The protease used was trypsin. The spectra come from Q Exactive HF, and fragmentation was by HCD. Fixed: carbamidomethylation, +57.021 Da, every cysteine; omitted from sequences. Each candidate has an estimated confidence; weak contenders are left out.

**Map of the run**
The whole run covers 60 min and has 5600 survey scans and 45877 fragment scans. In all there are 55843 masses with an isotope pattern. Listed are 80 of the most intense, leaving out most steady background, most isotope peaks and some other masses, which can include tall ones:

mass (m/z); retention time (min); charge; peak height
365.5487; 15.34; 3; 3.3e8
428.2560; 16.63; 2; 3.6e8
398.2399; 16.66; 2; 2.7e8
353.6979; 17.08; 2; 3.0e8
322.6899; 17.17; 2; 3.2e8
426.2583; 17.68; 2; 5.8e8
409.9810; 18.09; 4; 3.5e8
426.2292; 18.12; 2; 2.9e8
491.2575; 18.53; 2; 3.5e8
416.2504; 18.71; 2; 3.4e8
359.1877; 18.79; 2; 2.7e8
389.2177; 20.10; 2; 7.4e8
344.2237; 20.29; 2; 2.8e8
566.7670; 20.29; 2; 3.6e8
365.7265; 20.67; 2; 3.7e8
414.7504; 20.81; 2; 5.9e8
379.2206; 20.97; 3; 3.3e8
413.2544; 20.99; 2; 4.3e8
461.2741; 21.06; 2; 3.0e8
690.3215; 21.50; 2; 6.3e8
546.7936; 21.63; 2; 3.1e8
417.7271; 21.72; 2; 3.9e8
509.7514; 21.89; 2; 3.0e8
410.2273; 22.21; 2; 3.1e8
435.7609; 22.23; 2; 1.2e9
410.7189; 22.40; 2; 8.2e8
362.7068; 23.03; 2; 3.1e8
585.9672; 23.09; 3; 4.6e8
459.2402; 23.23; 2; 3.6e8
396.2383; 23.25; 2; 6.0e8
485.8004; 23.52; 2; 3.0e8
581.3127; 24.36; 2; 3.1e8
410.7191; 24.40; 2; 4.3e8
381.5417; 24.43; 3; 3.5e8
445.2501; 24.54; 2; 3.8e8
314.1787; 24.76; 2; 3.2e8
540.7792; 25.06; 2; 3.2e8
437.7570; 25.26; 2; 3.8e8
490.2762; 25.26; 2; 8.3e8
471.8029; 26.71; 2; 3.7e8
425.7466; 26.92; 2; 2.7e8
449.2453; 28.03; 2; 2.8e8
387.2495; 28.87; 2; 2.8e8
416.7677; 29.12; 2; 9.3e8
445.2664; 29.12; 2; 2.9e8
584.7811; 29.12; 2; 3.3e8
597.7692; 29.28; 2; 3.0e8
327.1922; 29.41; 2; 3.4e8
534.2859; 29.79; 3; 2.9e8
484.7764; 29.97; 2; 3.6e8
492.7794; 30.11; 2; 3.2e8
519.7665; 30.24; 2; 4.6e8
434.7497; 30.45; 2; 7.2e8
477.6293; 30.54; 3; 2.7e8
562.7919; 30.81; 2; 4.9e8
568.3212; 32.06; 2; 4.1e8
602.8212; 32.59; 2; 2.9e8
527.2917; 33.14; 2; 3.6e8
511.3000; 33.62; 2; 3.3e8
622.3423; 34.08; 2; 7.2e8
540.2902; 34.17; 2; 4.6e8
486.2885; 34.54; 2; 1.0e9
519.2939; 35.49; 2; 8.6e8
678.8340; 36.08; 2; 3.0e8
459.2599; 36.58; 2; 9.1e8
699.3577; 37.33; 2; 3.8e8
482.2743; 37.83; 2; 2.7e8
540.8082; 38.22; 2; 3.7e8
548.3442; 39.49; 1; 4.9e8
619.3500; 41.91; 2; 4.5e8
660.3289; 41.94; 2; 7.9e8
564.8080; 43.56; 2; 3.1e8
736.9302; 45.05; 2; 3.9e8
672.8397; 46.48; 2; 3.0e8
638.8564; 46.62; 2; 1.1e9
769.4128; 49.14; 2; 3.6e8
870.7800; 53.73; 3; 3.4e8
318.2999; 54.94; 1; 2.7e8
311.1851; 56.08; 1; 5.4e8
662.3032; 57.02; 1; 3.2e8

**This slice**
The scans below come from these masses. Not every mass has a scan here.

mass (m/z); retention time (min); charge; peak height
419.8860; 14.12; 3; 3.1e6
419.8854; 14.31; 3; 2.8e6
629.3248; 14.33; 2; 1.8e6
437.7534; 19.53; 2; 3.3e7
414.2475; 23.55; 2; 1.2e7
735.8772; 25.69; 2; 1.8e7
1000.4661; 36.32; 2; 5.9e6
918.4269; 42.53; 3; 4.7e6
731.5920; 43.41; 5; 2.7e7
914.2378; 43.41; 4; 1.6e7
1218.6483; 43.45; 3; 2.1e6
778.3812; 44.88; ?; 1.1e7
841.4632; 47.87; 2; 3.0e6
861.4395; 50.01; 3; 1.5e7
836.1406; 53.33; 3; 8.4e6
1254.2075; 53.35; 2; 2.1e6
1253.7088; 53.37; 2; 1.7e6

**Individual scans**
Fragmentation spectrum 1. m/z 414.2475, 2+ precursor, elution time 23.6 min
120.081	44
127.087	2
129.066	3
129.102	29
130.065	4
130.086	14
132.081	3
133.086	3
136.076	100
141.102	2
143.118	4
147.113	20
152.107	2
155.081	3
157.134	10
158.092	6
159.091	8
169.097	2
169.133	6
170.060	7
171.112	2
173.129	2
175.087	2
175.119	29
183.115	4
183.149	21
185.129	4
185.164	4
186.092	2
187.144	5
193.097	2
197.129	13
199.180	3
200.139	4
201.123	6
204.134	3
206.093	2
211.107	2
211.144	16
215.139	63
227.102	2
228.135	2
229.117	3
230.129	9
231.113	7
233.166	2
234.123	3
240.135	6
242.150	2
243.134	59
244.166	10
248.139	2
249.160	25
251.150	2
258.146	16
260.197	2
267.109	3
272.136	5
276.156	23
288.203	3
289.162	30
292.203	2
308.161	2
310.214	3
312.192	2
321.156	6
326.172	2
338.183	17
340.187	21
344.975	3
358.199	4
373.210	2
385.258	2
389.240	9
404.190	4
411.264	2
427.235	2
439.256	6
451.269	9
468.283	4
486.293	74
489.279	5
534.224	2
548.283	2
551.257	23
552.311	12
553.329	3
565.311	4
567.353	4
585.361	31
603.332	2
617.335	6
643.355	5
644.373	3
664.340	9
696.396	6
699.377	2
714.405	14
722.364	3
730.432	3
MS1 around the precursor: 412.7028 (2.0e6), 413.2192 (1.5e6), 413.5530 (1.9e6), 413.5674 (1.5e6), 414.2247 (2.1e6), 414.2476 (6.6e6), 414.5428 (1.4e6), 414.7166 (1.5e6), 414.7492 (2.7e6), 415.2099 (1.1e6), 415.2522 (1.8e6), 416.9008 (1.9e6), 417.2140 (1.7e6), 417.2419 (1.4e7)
What it could be: {"LEVPLEK": "almost certain, 99%"}
Marked peaks:
mz,ion
486.293,y4
215.139,a2
243.134,b2
585.361,y5
129.102,y1-H2O
276.156,y2
340.187,int(PLE)
147.113,y1
258.146,y2-H2O
714.405,y6
130.086,y1-NH3
389.240,y3
439.256,b4
696.396,y6-H2O
567.353,y5-H2O
468.283,y4-H2O
310.214,int(VPL)
411.264,a4
326.172,int(EVP)
308.161,int(EVP-H2O)

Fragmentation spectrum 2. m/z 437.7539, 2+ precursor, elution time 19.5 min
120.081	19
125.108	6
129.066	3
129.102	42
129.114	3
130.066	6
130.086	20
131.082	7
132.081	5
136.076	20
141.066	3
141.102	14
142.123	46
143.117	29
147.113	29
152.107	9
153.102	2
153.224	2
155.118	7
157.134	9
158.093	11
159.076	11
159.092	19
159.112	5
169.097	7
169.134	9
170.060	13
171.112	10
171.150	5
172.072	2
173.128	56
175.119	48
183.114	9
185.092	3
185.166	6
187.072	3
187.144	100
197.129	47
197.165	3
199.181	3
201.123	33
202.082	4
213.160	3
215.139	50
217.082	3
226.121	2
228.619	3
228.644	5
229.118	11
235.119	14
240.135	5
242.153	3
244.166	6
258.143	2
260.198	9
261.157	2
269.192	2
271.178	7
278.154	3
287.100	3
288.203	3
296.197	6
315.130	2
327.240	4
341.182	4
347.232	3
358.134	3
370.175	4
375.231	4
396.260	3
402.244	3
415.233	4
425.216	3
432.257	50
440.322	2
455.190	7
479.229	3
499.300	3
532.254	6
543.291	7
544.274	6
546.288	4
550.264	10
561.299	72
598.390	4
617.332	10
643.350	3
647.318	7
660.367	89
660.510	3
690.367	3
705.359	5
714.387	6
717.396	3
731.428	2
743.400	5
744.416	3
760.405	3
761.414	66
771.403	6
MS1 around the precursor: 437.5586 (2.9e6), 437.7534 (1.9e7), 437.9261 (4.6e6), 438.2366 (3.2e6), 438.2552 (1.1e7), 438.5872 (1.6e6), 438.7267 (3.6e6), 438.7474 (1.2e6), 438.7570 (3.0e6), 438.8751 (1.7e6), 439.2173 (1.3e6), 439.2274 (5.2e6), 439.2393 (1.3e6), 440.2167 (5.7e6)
What it could be: {"ITVEGSLR": "almost certain, 99%"}
Marked peaks:
mz,ion
187.144,a2
660.367,y6
561.299,y5
761.414,y7
173.128,int(TV-CO)
215.139,b2
432.257,y4
175.119,y1
197.129,b2-H2O
201.123,int(TV)
158.093,y1-NH3
159.076,int(EG-CO)
229.118,int(VE)
183.114,int(TV-H2O)
543.291,y5-H2O
271.178,y2-NH3
544.274,y5-NH3
296.197,b3-H2O
743.400,y7-H2O
240.135,int(GSL-H2O)
415.233,y4-NH3
375.231,y3
187.072,int(EG)
129.114,immonium R
288.203,y2
258.143,int(GSL)

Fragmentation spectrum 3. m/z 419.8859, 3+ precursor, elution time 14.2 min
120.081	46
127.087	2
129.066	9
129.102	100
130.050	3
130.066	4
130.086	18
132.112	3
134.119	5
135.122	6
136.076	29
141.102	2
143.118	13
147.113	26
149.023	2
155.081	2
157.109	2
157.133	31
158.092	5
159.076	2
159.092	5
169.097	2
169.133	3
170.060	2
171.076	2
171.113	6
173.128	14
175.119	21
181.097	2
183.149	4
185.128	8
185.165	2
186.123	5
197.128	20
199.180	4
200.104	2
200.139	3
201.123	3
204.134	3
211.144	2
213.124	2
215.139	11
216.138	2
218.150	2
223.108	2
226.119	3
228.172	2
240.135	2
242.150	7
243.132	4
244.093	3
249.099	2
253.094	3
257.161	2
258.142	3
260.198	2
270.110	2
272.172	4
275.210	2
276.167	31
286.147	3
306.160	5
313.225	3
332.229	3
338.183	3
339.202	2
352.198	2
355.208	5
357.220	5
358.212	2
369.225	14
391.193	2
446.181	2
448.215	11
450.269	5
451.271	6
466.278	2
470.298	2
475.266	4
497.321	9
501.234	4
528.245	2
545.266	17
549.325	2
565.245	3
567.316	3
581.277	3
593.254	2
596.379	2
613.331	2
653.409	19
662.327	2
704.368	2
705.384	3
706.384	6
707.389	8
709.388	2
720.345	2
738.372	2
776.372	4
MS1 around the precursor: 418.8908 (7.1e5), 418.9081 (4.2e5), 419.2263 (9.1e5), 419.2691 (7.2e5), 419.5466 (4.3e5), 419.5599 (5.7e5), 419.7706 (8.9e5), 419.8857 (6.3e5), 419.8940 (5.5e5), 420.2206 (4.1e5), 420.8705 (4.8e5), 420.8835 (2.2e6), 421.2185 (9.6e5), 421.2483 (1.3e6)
What it could be: {"KVQIDEPGDTR": "highly likely, 90%"}
Marked peaks:
mz,ion
276.167,y2
175.119,y1
545.266,y5
448.215,y4
158.092,y1-NH3
567.316,b5-NH3
228.172,b2
391.193,y3
211.144,b2-NH3
528.245,y5-NH3
339.202,b3-NH3
157.109,y1-H2O
Apparently also in the isolation window: AIGVKPPR/2 at m/z 419.27, with b2 185.128, b3 242.150, y2 272.172, y3 369.225, y4 497.321, y6 653.409

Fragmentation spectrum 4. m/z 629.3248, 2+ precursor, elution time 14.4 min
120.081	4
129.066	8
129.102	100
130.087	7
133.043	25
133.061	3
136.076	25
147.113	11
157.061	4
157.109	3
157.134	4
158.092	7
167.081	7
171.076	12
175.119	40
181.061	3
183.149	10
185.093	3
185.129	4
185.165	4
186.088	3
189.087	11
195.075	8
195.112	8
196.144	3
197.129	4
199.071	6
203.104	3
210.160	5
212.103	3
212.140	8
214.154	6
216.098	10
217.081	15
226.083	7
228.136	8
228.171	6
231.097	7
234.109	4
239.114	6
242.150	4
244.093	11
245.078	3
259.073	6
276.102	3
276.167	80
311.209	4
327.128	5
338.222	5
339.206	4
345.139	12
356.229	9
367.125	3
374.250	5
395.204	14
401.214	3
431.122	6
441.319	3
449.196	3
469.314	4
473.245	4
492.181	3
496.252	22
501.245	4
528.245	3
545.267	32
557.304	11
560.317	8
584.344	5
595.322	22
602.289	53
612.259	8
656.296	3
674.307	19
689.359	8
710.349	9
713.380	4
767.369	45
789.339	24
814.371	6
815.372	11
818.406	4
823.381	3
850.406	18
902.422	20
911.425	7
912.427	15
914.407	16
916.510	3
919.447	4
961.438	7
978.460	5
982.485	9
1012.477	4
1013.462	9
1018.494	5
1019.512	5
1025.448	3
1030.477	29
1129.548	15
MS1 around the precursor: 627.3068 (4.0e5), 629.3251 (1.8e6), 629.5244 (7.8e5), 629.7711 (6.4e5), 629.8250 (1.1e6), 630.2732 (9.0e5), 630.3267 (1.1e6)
Same neutral mass as scan 3, in a different charge state and at about the same time. Recurring here: scan 3's b2, y1, y2 and y5.
What it could be: {"KVQIDEPGDTR": "almost certain, 99%"}
Marked peaks:
mz,ion
276.167,y2
175.119,y1
545.267,y5
1030.477,y9
789.339,y7
902.422,y8
674.307,y6
1129.548,y10
356.229,b3
982.485,b9
1013.462,y9-NH3
158.092,y1-NH3
228.171,b2
338.222,b3-H2O
584.344,b5
210.160,b2-H2O
469.314,b4
1012.477,y9-H2O
339.206,b3-NH3
713.380,b6
441.319,a4
528.245,y5-NH3
157.109,y1-H2O
656.296,y6-H2O

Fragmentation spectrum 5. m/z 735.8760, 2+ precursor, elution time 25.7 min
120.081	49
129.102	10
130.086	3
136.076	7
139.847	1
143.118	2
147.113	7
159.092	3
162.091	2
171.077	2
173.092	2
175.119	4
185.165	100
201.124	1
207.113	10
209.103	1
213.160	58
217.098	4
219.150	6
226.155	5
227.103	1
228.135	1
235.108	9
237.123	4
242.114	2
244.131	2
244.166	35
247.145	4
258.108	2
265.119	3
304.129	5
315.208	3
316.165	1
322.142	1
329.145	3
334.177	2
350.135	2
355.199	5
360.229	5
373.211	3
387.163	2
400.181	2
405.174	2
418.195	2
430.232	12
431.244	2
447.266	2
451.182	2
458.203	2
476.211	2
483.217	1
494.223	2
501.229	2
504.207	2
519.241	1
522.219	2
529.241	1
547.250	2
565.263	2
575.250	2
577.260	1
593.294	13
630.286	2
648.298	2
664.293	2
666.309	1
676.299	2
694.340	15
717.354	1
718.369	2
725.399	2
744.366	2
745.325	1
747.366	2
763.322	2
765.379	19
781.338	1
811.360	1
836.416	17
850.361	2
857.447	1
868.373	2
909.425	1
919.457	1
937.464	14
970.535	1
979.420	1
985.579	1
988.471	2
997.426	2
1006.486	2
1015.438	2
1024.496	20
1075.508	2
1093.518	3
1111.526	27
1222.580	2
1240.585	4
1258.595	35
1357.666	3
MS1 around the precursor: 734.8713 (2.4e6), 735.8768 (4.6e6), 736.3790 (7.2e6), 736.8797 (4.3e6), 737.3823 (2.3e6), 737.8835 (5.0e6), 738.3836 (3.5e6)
What it could be: {"IVFSSTAATYGEPK": "almost certain, 99%"}
Marked peaks:
mz,ion
185.165,a2
213.160,b2
120.081,immonium F
244.166,y2
1258.595,y12
1111.526,y11
1024.496,y10
765.379,y7
836.416,y8
694.340,y6
937.464,y9
593.294,y5
430.232,y4
207.113,int(FS-CO)
129.102,y1-H2O
235.108,int(FS)
147.113,y1
136.076,immonium Y
219.150,int(VF-CO)
355.199,y3-H2O
226.155,y2-H2O
360.229,b3
304.129,int(FSS-H2O)
1240.585,y12-H2O
247.145,int(VF)
237.123,int(TY-CO)
217.098,int(FS-H2O)
373.211,y3
130.086,y1-NH3
1093.518,y11-H2O
265.119,int(TY)
1357.666,y13
173.092,int(TA)
350.135,int(YGE)
1006.486,y10-H2O
334.177,int(VFS)
747.366,y7-H2O
451.182,int(TYGE)
244.131,int(TAA)
447.266,b4
919.457,y9-H2O
227.103,int(EP)
316.165,int(VFS-H2O)
322.142,int(FSS)

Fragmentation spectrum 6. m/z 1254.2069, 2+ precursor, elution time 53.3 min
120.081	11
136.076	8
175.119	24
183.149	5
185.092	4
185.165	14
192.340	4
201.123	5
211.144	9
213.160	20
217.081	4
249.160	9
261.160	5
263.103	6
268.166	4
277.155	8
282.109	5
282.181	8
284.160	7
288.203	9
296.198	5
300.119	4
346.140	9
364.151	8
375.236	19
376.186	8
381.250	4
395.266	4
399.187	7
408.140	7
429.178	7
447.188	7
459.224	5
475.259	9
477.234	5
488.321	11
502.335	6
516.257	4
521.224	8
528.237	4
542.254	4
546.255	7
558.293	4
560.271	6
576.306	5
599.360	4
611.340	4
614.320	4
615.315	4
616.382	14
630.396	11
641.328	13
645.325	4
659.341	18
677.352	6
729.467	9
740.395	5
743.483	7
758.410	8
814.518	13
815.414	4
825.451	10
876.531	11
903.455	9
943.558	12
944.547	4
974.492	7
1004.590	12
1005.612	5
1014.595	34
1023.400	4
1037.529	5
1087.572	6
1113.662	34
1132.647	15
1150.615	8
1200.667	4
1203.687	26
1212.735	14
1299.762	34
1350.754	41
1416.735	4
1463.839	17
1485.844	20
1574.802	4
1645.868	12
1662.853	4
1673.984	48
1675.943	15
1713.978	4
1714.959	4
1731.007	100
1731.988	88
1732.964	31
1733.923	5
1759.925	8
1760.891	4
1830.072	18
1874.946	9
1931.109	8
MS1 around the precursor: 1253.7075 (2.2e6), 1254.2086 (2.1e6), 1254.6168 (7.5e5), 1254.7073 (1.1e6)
What it could be: {"VLFDTTVGPLLFAQQFLQLSIR via the M+1 peak": "almost certain, 99%"}
Marked peaks:
mz,ion
1731.007,y15
1673.984,y14
1350.754,y11
1203.687,y10
175.119,y1
213.160,b2
375.236,y3
1830.072,y16
659.341,b6-H2O
1463.839,y12
1132.647,y9
616.382,y5
185.165,a2
1004.590,y8
488.321,y4
876.531,y7
120.081,immonium F
475.259,b4
346.140,int(FDT-H2O)
211.144,int(PL)
288.203,y2
729.467,y6
376.186,int(LFD)
758.410,b7-H2O
364.151,int(FDT)
1931.109,y17
677.352,b6
263.103,int(FD)
183.149,int(PL-CO)
201.123,int(TV)
477.234,int(LFDT)
576.306,b5
261.160,int(LF)
268.166,int(GPL)
1713.978,y15-NH3
381.250,int(GPLL)
217.081,int(DT)
558.293,b5-H2O

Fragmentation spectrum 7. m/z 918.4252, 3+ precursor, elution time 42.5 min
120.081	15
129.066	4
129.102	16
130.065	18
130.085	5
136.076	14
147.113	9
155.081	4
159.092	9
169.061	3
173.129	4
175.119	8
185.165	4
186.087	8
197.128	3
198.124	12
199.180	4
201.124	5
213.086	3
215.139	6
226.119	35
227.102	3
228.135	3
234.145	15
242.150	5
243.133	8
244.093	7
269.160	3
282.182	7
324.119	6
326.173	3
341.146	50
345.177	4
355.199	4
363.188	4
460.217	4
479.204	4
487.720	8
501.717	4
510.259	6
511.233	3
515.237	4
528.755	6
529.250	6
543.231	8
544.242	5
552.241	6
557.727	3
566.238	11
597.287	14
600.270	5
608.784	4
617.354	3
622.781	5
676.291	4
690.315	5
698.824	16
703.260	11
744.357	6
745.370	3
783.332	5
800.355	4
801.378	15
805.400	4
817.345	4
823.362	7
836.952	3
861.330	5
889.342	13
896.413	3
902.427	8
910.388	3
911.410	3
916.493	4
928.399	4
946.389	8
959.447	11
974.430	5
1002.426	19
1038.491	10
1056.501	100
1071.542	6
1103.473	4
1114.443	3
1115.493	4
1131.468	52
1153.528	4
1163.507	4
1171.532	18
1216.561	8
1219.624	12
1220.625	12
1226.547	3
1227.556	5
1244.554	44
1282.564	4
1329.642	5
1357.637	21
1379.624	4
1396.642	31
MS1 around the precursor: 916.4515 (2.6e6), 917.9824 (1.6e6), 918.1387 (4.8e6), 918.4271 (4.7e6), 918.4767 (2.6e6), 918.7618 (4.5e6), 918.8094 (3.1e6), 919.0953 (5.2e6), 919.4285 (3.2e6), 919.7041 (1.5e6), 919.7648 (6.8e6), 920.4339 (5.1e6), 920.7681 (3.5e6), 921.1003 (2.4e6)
What it could be: {"GQYGHCWLELIPQDPGTGFSFESK": "almost certain, 99%"}
Marked peaks:
mz,ion
1056.501,y10
1131.468,b9
341.146,int(PQD)
1244.554,b10
226.119,int(PQ)
1396.642,y13
1357.637,b11
1002.426,b8
1171.532,y11
698.824,y13++
129.102,y1-H2O
234.145,y2
801.378,y7
120.081,immonium F
597.287,y5
136.076,immonium Y
889.342,b7
198.124,int(PQ-CO)
959.447,y9
703.260,b6
566.238,b9++
1038.491,y10-H2O
159.092,immonium W
147.113,y1
543.231,b5
186.087,b2
243.133,int(LE)
902.427,y8
1216.561,a10
244.093,int(QD)
215.139,int(LE-CO)
744.357,y6
528.755,y10++
510.259,y4
130.085,y1-NH3
974.430,a8
1329.642,a11
690.315,y13-NH3++
1227.556,b10-H2O iso1
622.781,b10++
460.217,int(PGTGF)
501.717,b8++
1103.473,a9
363.188,y3
1282.564,y12-NH3
1153.528,y11-H2O
345.177,y3-H2O
515.237,a5
1379.624,y13-NH3
155.081,int(PG)
557.727,b9-NH3++
169.061,b2-NH3
1114.443,b9-NH3
1226.547,b10-H2O
213.086,int(DP)

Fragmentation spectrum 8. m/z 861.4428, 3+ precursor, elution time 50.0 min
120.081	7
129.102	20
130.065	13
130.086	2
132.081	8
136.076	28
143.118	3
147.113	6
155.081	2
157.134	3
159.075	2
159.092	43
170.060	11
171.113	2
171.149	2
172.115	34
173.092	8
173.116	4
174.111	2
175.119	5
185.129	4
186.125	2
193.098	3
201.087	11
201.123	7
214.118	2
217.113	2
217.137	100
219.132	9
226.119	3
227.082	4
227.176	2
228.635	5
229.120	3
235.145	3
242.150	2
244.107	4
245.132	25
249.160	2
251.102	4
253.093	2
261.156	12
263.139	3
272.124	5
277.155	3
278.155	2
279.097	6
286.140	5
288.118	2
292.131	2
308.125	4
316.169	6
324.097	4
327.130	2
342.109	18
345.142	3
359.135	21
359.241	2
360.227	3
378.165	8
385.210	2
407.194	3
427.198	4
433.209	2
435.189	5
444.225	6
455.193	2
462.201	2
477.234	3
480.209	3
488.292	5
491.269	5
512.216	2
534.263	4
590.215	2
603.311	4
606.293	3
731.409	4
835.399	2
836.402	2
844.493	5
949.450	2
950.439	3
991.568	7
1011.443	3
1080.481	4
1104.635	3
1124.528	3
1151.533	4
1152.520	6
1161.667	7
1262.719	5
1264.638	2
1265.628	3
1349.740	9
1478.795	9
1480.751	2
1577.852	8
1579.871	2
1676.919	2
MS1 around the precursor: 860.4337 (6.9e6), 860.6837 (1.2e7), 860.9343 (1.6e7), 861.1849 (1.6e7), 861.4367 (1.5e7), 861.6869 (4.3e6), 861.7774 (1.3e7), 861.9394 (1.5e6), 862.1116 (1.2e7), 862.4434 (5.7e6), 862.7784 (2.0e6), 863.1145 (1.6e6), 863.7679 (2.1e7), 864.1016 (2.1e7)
What it could be: no confident match

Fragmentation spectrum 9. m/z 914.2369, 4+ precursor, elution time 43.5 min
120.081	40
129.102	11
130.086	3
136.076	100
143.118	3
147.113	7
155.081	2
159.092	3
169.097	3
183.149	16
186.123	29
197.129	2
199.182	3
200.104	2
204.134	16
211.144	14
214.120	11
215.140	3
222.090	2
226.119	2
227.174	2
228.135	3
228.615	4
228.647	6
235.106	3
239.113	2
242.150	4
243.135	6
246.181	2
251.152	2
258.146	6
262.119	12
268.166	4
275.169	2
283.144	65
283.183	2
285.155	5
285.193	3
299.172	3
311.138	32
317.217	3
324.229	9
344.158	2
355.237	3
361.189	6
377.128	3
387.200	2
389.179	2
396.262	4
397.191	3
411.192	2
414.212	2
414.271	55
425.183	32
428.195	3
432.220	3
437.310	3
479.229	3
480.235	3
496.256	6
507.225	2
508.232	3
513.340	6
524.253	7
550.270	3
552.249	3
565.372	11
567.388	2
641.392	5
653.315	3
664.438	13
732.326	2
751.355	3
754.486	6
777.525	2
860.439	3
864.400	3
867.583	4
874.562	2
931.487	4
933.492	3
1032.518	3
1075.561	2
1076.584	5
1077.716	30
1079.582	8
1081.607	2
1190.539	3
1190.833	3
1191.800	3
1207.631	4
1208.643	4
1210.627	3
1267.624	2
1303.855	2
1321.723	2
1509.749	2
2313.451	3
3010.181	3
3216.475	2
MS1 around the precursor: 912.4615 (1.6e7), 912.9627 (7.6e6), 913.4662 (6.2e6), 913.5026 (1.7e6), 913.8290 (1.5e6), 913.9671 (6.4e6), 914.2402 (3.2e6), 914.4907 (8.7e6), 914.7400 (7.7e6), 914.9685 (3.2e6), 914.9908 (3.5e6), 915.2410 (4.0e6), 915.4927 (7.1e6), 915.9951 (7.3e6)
What it could be: {"YFNVAGAIEDGHIGEAHTTETHLIPIILQVPLGK": "highly likely, 90%"}
Marked peaks:
mz,ion
136.076,immonium Y
283.144,a2
414.271,y4
120.081,immonium F
425.183,b3
311.138,b2
1077.716,y10
186.123,y2-H2O
204.134,y2
183.149,int(IP-CO)
211.144,int(IP)
664.438,int(PIILQV)
262.119,int(FN)
214.120,int(NV)
129.102,y1-H2O
565.372,int(PIILQ)
324.229,int(LIP)
147.113,y1
524.253,b4
243.135,int(IE)
496.256,a4
361.189,int(FNV)
754.486,y7
513.340,y5
285.155,int(NVA)
641.392,y6
396.262,y4-H2O
242.150,int(LQ)
867.583,y8
268.166,int(PLG)
130.086,y1-NH3
355.237,int(ILQ)
199.182,int(LI-CO)
317.217,y3
437.310,int(LIPI)
397.191,a3
228.135,int(QV)
299.172,int(VAGA)
215.140,int(IE-CO)
251.152,int(HI)
197.129,int(VP)
200.104,int(AGA)
227.174,int(LI)
1303.855,y12
507.225,b4-NH3
239.113,int(HT)

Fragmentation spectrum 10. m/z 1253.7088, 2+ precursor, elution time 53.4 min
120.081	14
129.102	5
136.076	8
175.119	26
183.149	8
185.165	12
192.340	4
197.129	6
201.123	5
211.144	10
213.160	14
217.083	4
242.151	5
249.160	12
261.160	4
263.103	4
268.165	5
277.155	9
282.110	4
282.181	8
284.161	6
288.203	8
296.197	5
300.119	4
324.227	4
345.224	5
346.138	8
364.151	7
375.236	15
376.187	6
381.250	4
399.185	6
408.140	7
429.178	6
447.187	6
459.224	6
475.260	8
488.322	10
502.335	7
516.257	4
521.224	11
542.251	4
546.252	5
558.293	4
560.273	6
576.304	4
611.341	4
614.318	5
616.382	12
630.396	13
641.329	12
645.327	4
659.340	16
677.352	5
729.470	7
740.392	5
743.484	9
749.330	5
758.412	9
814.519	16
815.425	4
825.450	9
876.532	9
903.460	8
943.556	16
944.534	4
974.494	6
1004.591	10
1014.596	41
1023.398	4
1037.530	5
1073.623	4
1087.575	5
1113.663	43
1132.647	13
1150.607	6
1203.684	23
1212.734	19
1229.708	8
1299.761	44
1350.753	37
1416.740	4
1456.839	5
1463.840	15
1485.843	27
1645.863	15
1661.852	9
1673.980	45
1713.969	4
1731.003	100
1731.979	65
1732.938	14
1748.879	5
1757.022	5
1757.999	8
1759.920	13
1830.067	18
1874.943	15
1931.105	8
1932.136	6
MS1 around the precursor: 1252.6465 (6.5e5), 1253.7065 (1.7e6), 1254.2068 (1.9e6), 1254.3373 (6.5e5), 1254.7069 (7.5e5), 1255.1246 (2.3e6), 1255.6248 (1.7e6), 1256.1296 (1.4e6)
What it could be: {"VLFDTTVGPLLFAQQFLQLSIR": "almost certain, 99%"}
Marked peaks:
mz,ion
1731.003,y15
1673.980,y14
1350.753,y11
175.119,y1
1203.684,y10
1830.067,y16
659.340,b6-H2O
1463.840,y12
375.236,y3
120.081,immonium F
213.160,b2
1132.647,y9
185.165,a2
616.382,y5
1004.591,y8
488.322,y4
211.144,int(PL)
758.412,b7-H2O
876.532,y7
288.203,y2
1931.105,y17
346.138,int(FDT-H2O)
183.149,int(PL-CO)
475.260,b4
364.151,int(FDT)
729.470,y6
376.187,int(LFD)
677.352,b6
242.151,int(LQ)
201.123,int(TV)
268.165,int(GPL)
381.250,int(GPLL)
263.103,int(FD)
217.083,int(DT)
558.293,b5-H2O
324.227,int(PLL)
1713.969,y15-NH3
815.425,b8-H2O
576.304,b5
261.160,int(LF)

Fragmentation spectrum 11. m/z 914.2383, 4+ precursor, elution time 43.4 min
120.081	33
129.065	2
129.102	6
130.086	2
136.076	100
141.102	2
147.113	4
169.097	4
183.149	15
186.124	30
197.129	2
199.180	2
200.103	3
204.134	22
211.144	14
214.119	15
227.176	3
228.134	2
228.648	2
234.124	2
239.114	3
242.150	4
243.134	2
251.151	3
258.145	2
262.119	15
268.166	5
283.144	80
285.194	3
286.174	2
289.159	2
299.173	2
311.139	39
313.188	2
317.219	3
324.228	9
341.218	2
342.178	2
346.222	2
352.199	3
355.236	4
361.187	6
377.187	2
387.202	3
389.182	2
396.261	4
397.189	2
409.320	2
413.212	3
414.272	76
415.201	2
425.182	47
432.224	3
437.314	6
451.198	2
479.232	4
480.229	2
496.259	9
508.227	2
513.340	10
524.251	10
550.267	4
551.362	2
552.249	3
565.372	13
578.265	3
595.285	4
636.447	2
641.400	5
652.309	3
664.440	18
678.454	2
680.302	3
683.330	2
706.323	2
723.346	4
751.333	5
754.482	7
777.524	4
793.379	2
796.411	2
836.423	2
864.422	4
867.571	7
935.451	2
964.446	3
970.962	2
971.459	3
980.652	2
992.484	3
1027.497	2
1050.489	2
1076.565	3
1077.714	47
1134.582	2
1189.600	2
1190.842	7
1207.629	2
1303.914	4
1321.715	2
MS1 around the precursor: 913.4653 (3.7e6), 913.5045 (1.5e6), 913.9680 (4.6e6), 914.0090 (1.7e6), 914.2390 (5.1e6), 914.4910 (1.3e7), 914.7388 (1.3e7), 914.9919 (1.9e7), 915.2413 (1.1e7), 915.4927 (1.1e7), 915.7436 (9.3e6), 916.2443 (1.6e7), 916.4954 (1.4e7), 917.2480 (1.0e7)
Same precursor as scan 9 and at about the same time. Shared peaks include that scan's y1, y2, y3, y4, y5, y6, y7 and y8.
What it could be: {"YFNVAGAIEDGHIGEAHTTETHLIPIILQVPLGK": "almost certain, 99%"}
Marked peaks:
mz,ion
136.076,immonium Y
283.144,a2
414.272,y4
425.182,b3
311.139,b2
120.081,immonium F
186.124,y2-H2O
204.134,y2
664.440,int(PIILQV)
183.149,int(IP-CO)
214.119,int(NV)
262.119,int(FN)
211.144,int(IP)
565.372,int(PIILQ)
513.340,y5
524.251,b4
324.228,int(LIP)
496.259,a4
867.571,y8
754.482,y7
361.187,int(FNV)
129.102,y1-H2O
437.314,int(LIPI)
268.166,int(PLG)
641.400,y6
147.113,y1
396.261,y4-H2O
242.150,int(LQ)
723.346,b7
595.285,b5
355.236,int(ILQ)
251.151,int(HI)
200.103,int(AGA)
317.219,y3
578.265,b5-NH3
227.176,int(LI)
352.199,int(THL)
432.224,int(FNVA)
652.309,b6
239.114,int(HT)
397.189,a3
836.423,b8
706.323,b7-NH3
980.652,y9
243.134,int(IE)
313.188,int(AGAI)
342.178,int(NVAG)
130.086,y1-NH3
228.134,int(QV)
199.180,int(LI-CO)
299.173,int(VAGA)
341.218,int(LQV)
234.124,int(FN-CO)
197.129,int(VP)
129.065,int(AG)

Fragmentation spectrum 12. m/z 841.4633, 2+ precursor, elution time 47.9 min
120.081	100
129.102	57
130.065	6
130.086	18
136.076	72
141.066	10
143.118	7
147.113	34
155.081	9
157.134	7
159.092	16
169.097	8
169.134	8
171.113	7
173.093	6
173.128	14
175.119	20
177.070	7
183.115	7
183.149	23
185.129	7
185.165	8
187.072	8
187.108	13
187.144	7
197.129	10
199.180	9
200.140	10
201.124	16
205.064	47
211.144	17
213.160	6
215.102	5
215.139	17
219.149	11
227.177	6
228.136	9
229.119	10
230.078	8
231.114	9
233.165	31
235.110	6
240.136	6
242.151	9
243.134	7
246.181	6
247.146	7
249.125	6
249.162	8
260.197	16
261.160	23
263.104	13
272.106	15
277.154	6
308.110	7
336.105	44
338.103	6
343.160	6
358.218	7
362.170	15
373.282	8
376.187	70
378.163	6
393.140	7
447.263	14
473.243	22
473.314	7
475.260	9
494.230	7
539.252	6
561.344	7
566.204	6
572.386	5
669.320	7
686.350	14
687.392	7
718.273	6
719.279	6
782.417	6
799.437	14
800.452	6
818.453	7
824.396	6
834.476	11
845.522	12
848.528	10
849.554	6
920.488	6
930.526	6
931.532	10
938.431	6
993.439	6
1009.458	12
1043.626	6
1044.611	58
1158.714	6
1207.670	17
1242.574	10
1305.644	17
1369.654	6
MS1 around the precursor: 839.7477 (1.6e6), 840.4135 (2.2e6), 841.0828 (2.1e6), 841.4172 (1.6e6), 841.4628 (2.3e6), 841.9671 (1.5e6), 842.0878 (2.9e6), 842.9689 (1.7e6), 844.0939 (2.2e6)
What it could be: {"LFDVYPLFDVNIVK": "almost certain, 99%"}
Marked peaks:
mz,ion
120.081,immonium F
136.076,immonium Y
376.187,b3
1044.611,y9
129.102,y1-H2O
147.113,y1
233.165,a2
261.160,b2
473.243,int(PLFD)
130.086,y1-NH3
1207.670,y10
1305.644,b11-H2O
362.170,int(FDV)
686.350,int(PLFDVN)
447.263,a4
834.476,y7
475.260,b4
473.314,y4
687.392,y6
930.526,y8-NH3
246.181,y2
572.386,y5

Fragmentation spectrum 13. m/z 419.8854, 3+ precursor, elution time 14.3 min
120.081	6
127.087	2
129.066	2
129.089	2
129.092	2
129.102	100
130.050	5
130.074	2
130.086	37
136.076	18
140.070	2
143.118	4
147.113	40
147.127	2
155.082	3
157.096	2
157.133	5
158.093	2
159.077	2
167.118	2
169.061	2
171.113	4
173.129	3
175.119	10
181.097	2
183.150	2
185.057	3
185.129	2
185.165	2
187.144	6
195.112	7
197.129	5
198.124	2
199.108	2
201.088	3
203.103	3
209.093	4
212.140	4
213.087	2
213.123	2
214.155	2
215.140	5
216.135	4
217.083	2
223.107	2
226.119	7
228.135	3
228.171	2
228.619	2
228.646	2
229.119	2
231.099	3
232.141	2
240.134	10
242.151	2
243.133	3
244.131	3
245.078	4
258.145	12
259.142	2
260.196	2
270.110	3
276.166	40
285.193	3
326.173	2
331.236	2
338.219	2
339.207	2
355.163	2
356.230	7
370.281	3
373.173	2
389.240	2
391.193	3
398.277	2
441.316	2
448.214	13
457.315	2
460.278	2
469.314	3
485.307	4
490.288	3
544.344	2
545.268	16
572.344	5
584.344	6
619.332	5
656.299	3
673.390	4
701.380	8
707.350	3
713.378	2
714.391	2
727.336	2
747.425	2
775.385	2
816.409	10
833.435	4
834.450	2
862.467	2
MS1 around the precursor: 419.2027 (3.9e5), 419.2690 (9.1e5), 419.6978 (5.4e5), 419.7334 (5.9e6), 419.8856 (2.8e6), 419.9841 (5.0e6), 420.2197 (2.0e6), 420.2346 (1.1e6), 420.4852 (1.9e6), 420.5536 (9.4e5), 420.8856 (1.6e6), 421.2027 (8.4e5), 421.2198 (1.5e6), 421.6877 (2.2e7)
Same neutral mass as scan 4, at another charge and at about the same time. The peaks in common include that scan's b2, b3, b4, b5, b6, y1, y2 and y5.
What it could be: {"KVQIDEPGDTR": "almost certain, 99%"}
Marked peaks:
mz,ion
276.166,y2
545.268,y5
448.214,y4
175.119,y1
356.230,b3
584.344,b5
391.193,y3
656.299,y6-H2O
469.314,b4
270.110,int(PGD)
338.219,b3-H2O
441.316,a4
158.093,y1-NH3
259.142,y2-NH3
228.171,b2
130.074,y2-NH3++
713.378,b6

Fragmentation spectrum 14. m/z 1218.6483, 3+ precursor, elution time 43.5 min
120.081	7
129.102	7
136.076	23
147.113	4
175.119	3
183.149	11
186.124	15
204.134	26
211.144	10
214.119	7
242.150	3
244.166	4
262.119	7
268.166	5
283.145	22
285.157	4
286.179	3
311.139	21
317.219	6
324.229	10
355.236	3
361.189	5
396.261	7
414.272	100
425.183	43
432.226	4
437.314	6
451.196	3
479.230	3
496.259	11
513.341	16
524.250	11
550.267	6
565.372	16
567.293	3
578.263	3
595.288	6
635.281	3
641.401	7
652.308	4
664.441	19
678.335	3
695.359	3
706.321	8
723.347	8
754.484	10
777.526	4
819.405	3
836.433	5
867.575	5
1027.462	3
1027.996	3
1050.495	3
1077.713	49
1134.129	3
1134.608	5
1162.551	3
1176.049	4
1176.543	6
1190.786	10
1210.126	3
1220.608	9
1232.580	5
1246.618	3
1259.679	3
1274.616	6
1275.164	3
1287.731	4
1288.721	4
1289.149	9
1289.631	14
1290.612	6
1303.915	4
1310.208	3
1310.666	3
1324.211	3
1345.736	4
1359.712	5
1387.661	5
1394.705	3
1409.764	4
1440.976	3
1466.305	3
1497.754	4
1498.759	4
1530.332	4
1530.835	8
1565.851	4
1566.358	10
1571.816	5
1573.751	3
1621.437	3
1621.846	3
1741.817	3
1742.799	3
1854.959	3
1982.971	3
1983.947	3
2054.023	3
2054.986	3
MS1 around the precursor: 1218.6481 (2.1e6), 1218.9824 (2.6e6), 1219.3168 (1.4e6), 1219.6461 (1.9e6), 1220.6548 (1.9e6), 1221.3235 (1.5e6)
Same neutral mass as scan 11, at another charge and at about the same time. Shared peaks include that scan's y1, y2, y3, y4, y5, y6, y7 and y8.
What it could be: {"YFNVAGAIEDGHIGEAHTTETHLIPIILQVPLGK": "almost certain, 99%"}
Marked peaks:
mz,ion
414.272,y4
1077.713,y10
425.183,b3
204.134,y2
136.076,immonium Y
283.145,a2
311.139,b2
664.441,int(PIILQV)
565.372,int(PIILQ)
513.341,y5
186.124,y2-H2O
496.259,a4
524.250,b4
183.149,int(IP-CO)
211.144,int(IP)
1190.786,y11
754.484,y7
324.229,int(LIP)
1566.358,y30++ iso1
1530.835,y29++ iso1
723.347,b7
706.321,b7-NH3
214.119,int(NV)
129.102,y1-H2O
120.081,immonium F
396.261,y4-H2O
262.119,int(FN)
641.401,y6
595.288,b5
437.314,int(LIPI)
317.219,y3
1176.543,b22++ iso1
1232.580,b23++
268.166,int(PLG)
867.575,y8
1387.661,b13
361.189,int(FNV)
836.433,b8
1287.731,y24++
285.157,int(NVA)
1565.851,y30++
652.308,b6
147.113,y1
1530.332,y29++
1498.759,b28-NH3++
432.226,int(FNVA)
1409.764,y26++
1176.049,b22++
578.263,b5-NH3
355.236,int(ILQ)
242.150,int(LQ)
1466.305,y27++
567.293,a5
819.405,b8-NH3
635.281,b6-NH3

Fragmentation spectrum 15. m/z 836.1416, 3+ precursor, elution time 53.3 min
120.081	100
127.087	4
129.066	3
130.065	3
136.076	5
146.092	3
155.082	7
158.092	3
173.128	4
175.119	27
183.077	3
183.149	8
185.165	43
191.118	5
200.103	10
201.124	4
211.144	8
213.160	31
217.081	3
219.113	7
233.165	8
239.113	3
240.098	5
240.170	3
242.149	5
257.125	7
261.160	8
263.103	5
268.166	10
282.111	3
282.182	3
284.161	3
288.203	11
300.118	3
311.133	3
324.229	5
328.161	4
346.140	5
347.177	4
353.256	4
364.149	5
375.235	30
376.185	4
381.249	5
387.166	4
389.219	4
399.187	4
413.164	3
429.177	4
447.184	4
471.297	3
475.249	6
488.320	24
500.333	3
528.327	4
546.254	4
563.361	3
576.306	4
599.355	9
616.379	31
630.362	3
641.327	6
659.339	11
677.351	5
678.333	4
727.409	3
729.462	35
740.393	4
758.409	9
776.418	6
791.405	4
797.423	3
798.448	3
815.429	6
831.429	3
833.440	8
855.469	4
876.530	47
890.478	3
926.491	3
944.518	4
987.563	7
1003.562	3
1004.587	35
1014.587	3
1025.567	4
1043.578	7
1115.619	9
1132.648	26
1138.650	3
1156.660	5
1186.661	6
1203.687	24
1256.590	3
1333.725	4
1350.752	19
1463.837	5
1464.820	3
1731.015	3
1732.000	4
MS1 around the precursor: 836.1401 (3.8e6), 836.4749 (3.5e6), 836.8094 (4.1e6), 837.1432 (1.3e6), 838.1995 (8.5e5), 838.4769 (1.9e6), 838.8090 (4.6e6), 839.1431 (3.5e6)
The same neutral mass as scan 10, at another charge and at about the same time. Recurring here: scan 10's y5, y6, y7, y8, y9, y10, y11 and y12.
What it could be: {"VLFDTTVGPLLFAQQFLQLSIR": "almost certain, 99%"}
Marked peaks:
mz,ion
120.081,immonium F
876.530,y7
185.165,a2
729.462,y6
1004.587,y8
213.160,b2
616.379,y5
375.235,y3
175.119,y1
1132.648,y9
1203.687,y10
488.320,y4
1350.752,y11
288.203,y2
659.339,b6-H2O
200.103,int(AQ)
268.166,int(GPL)
1115.619,y9-NH3
758.409,b7-H2O
599.355,y5-NH3
833.440,b8
183.149,int(PL-CO)
211.144,int(PL)
261.160,int(LF)
233.165,int(LF-CO)
257.125,int(QQ)
1043.578,b10
219.113,int(FA)
987.563,y8-NH3
155.082,int(GP)
815.429,b8-H2O
776.418,b7
1186.661,y10-NH3
1463.837,y12
191.118,int(FA-CO)
677.351,b6
242.149,int(LQ)
1156.660,b11
381.249,int(GPLL)
263.103,int(FD)
364.149,int(FDT)
324.229,int(PLL)
346.140,int(FDT-H2O)
1025.567,b10-H2O
389.219,int(QFL)
376.185,int(LFD)
173.128,int(TV-CO)
328.161,int(AQQ)
1333.725,y11-NH3
201.124,int(TV)
127.087,int(GP-CO)
576.306,b5
471.297,y4-NH3
1138.650,b11-H2O
158.092,y1-NH3
217.081,int(DT)

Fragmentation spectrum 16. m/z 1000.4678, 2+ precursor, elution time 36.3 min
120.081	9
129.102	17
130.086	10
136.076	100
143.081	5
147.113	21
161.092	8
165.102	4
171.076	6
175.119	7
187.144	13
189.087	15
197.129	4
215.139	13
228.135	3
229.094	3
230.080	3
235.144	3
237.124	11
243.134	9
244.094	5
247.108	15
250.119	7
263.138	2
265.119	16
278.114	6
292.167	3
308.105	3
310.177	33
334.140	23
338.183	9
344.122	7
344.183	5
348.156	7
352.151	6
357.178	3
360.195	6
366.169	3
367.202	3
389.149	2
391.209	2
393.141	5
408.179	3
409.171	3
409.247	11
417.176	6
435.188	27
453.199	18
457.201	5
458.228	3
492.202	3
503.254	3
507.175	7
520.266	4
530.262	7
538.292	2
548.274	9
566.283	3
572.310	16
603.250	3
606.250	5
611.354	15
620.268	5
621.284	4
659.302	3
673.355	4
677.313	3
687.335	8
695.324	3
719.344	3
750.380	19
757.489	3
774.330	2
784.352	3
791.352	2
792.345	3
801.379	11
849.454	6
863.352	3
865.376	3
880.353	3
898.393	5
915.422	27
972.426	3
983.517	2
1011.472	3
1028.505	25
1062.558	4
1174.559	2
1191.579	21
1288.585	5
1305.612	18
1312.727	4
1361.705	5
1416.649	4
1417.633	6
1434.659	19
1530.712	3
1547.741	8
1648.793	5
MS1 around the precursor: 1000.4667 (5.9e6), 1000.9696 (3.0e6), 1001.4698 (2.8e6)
What it could be: {"STYTLENYLNNDYVYK": "almost certain, 99%"}
Marked peaks:
mz,ion
136.076,immonium Y
310.177,y2
435.188,b4-H2O
915.422,y7
1028.505,y8
334.140,b3-H2O
147.113,y1
1191.579,y9
1434.659,y11
1305.612,y10
453.199,b4
129.102,y1-H2O
265.119,int(TY)
572.310,y4
247.108,int(TY-H2O)
189.087,b2
215.139,int(TL)
187.144,int(TL-CO)
237.124,int(TY-CO)
801.379,y6
409.247,y3
130.086,y1-NH3
548.274,b5-H2O
243.134,int(LE)
687.335,y5
1547.741,y12
161.092,a2
344.122,int(NND)
250.119,int(NY-CO)
348.156,int(TYT-H2O)
278.114,int(NY)
352.151,b3
1417.633,y11-NH3
171.076,b2-H2O
344.183,int(TLE)
1648.793,y13
1288.585,y10-NH3
898.393,y7-NH3
393.141,int(NDY)
457.201,int(LNND)
244.094,int(EN)
197.129,int(TL-H2O)
1416.649,y11-H2O
972.426,b8
677.313,b6-H2O
292.167,y2-H2O
235.144,int(YV-CO)
566.283,b5
357.178,int(LEN)
229.094,int(NN)
784.352,y6-NH3
366.169,int(TYT)
1011.472,y8-NH3
792.345,b7-NH3
228.135,int(LN)
1530.712,y12-NH3
695.324,b6
458.228,int(TLEN)
538.292,a5
263.138,int(YV)
791.352,b7-H2O

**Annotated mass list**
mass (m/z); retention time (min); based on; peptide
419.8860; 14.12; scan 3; KVQIDEPGDTR
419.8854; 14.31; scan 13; KVQIDEPGDTR
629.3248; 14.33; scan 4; KVQIDEPGDTR
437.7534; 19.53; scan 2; ITVEGSLR
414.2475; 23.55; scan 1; LEVPLEK
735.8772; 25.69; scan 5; IVFSSTAATYGEPK
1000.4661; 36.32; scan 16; STYTLENYLNNDYVYK
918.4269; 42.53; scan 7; GQYGHCWLELIPQDPGTGFSFESK
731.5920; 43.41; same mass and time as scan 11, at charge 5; YFNVAGAIEDGHIGEAHTTETHLIPIILQVPLGK
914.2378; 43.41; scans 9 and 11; YFNVAGAIEDGHIGEAHTTETHLIPIILQVPLGK
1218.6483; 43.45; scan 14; YFNVAGAIEDGHIGEAHTTETHLIPIILQVPLGK
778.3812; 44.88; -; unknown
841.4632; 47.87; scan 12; LFDVYPLFDVNIVK
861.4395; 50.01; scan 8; unknown
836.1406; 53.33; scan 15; VLFDTTVGPLLFAQQFLQLSIR
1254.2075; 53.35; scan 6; VLFDTTVGPLLFAQQFLQLSIR via the M+1 peak
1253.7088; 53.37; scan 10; VLFDTTVGPLLFAQQFLQLSIR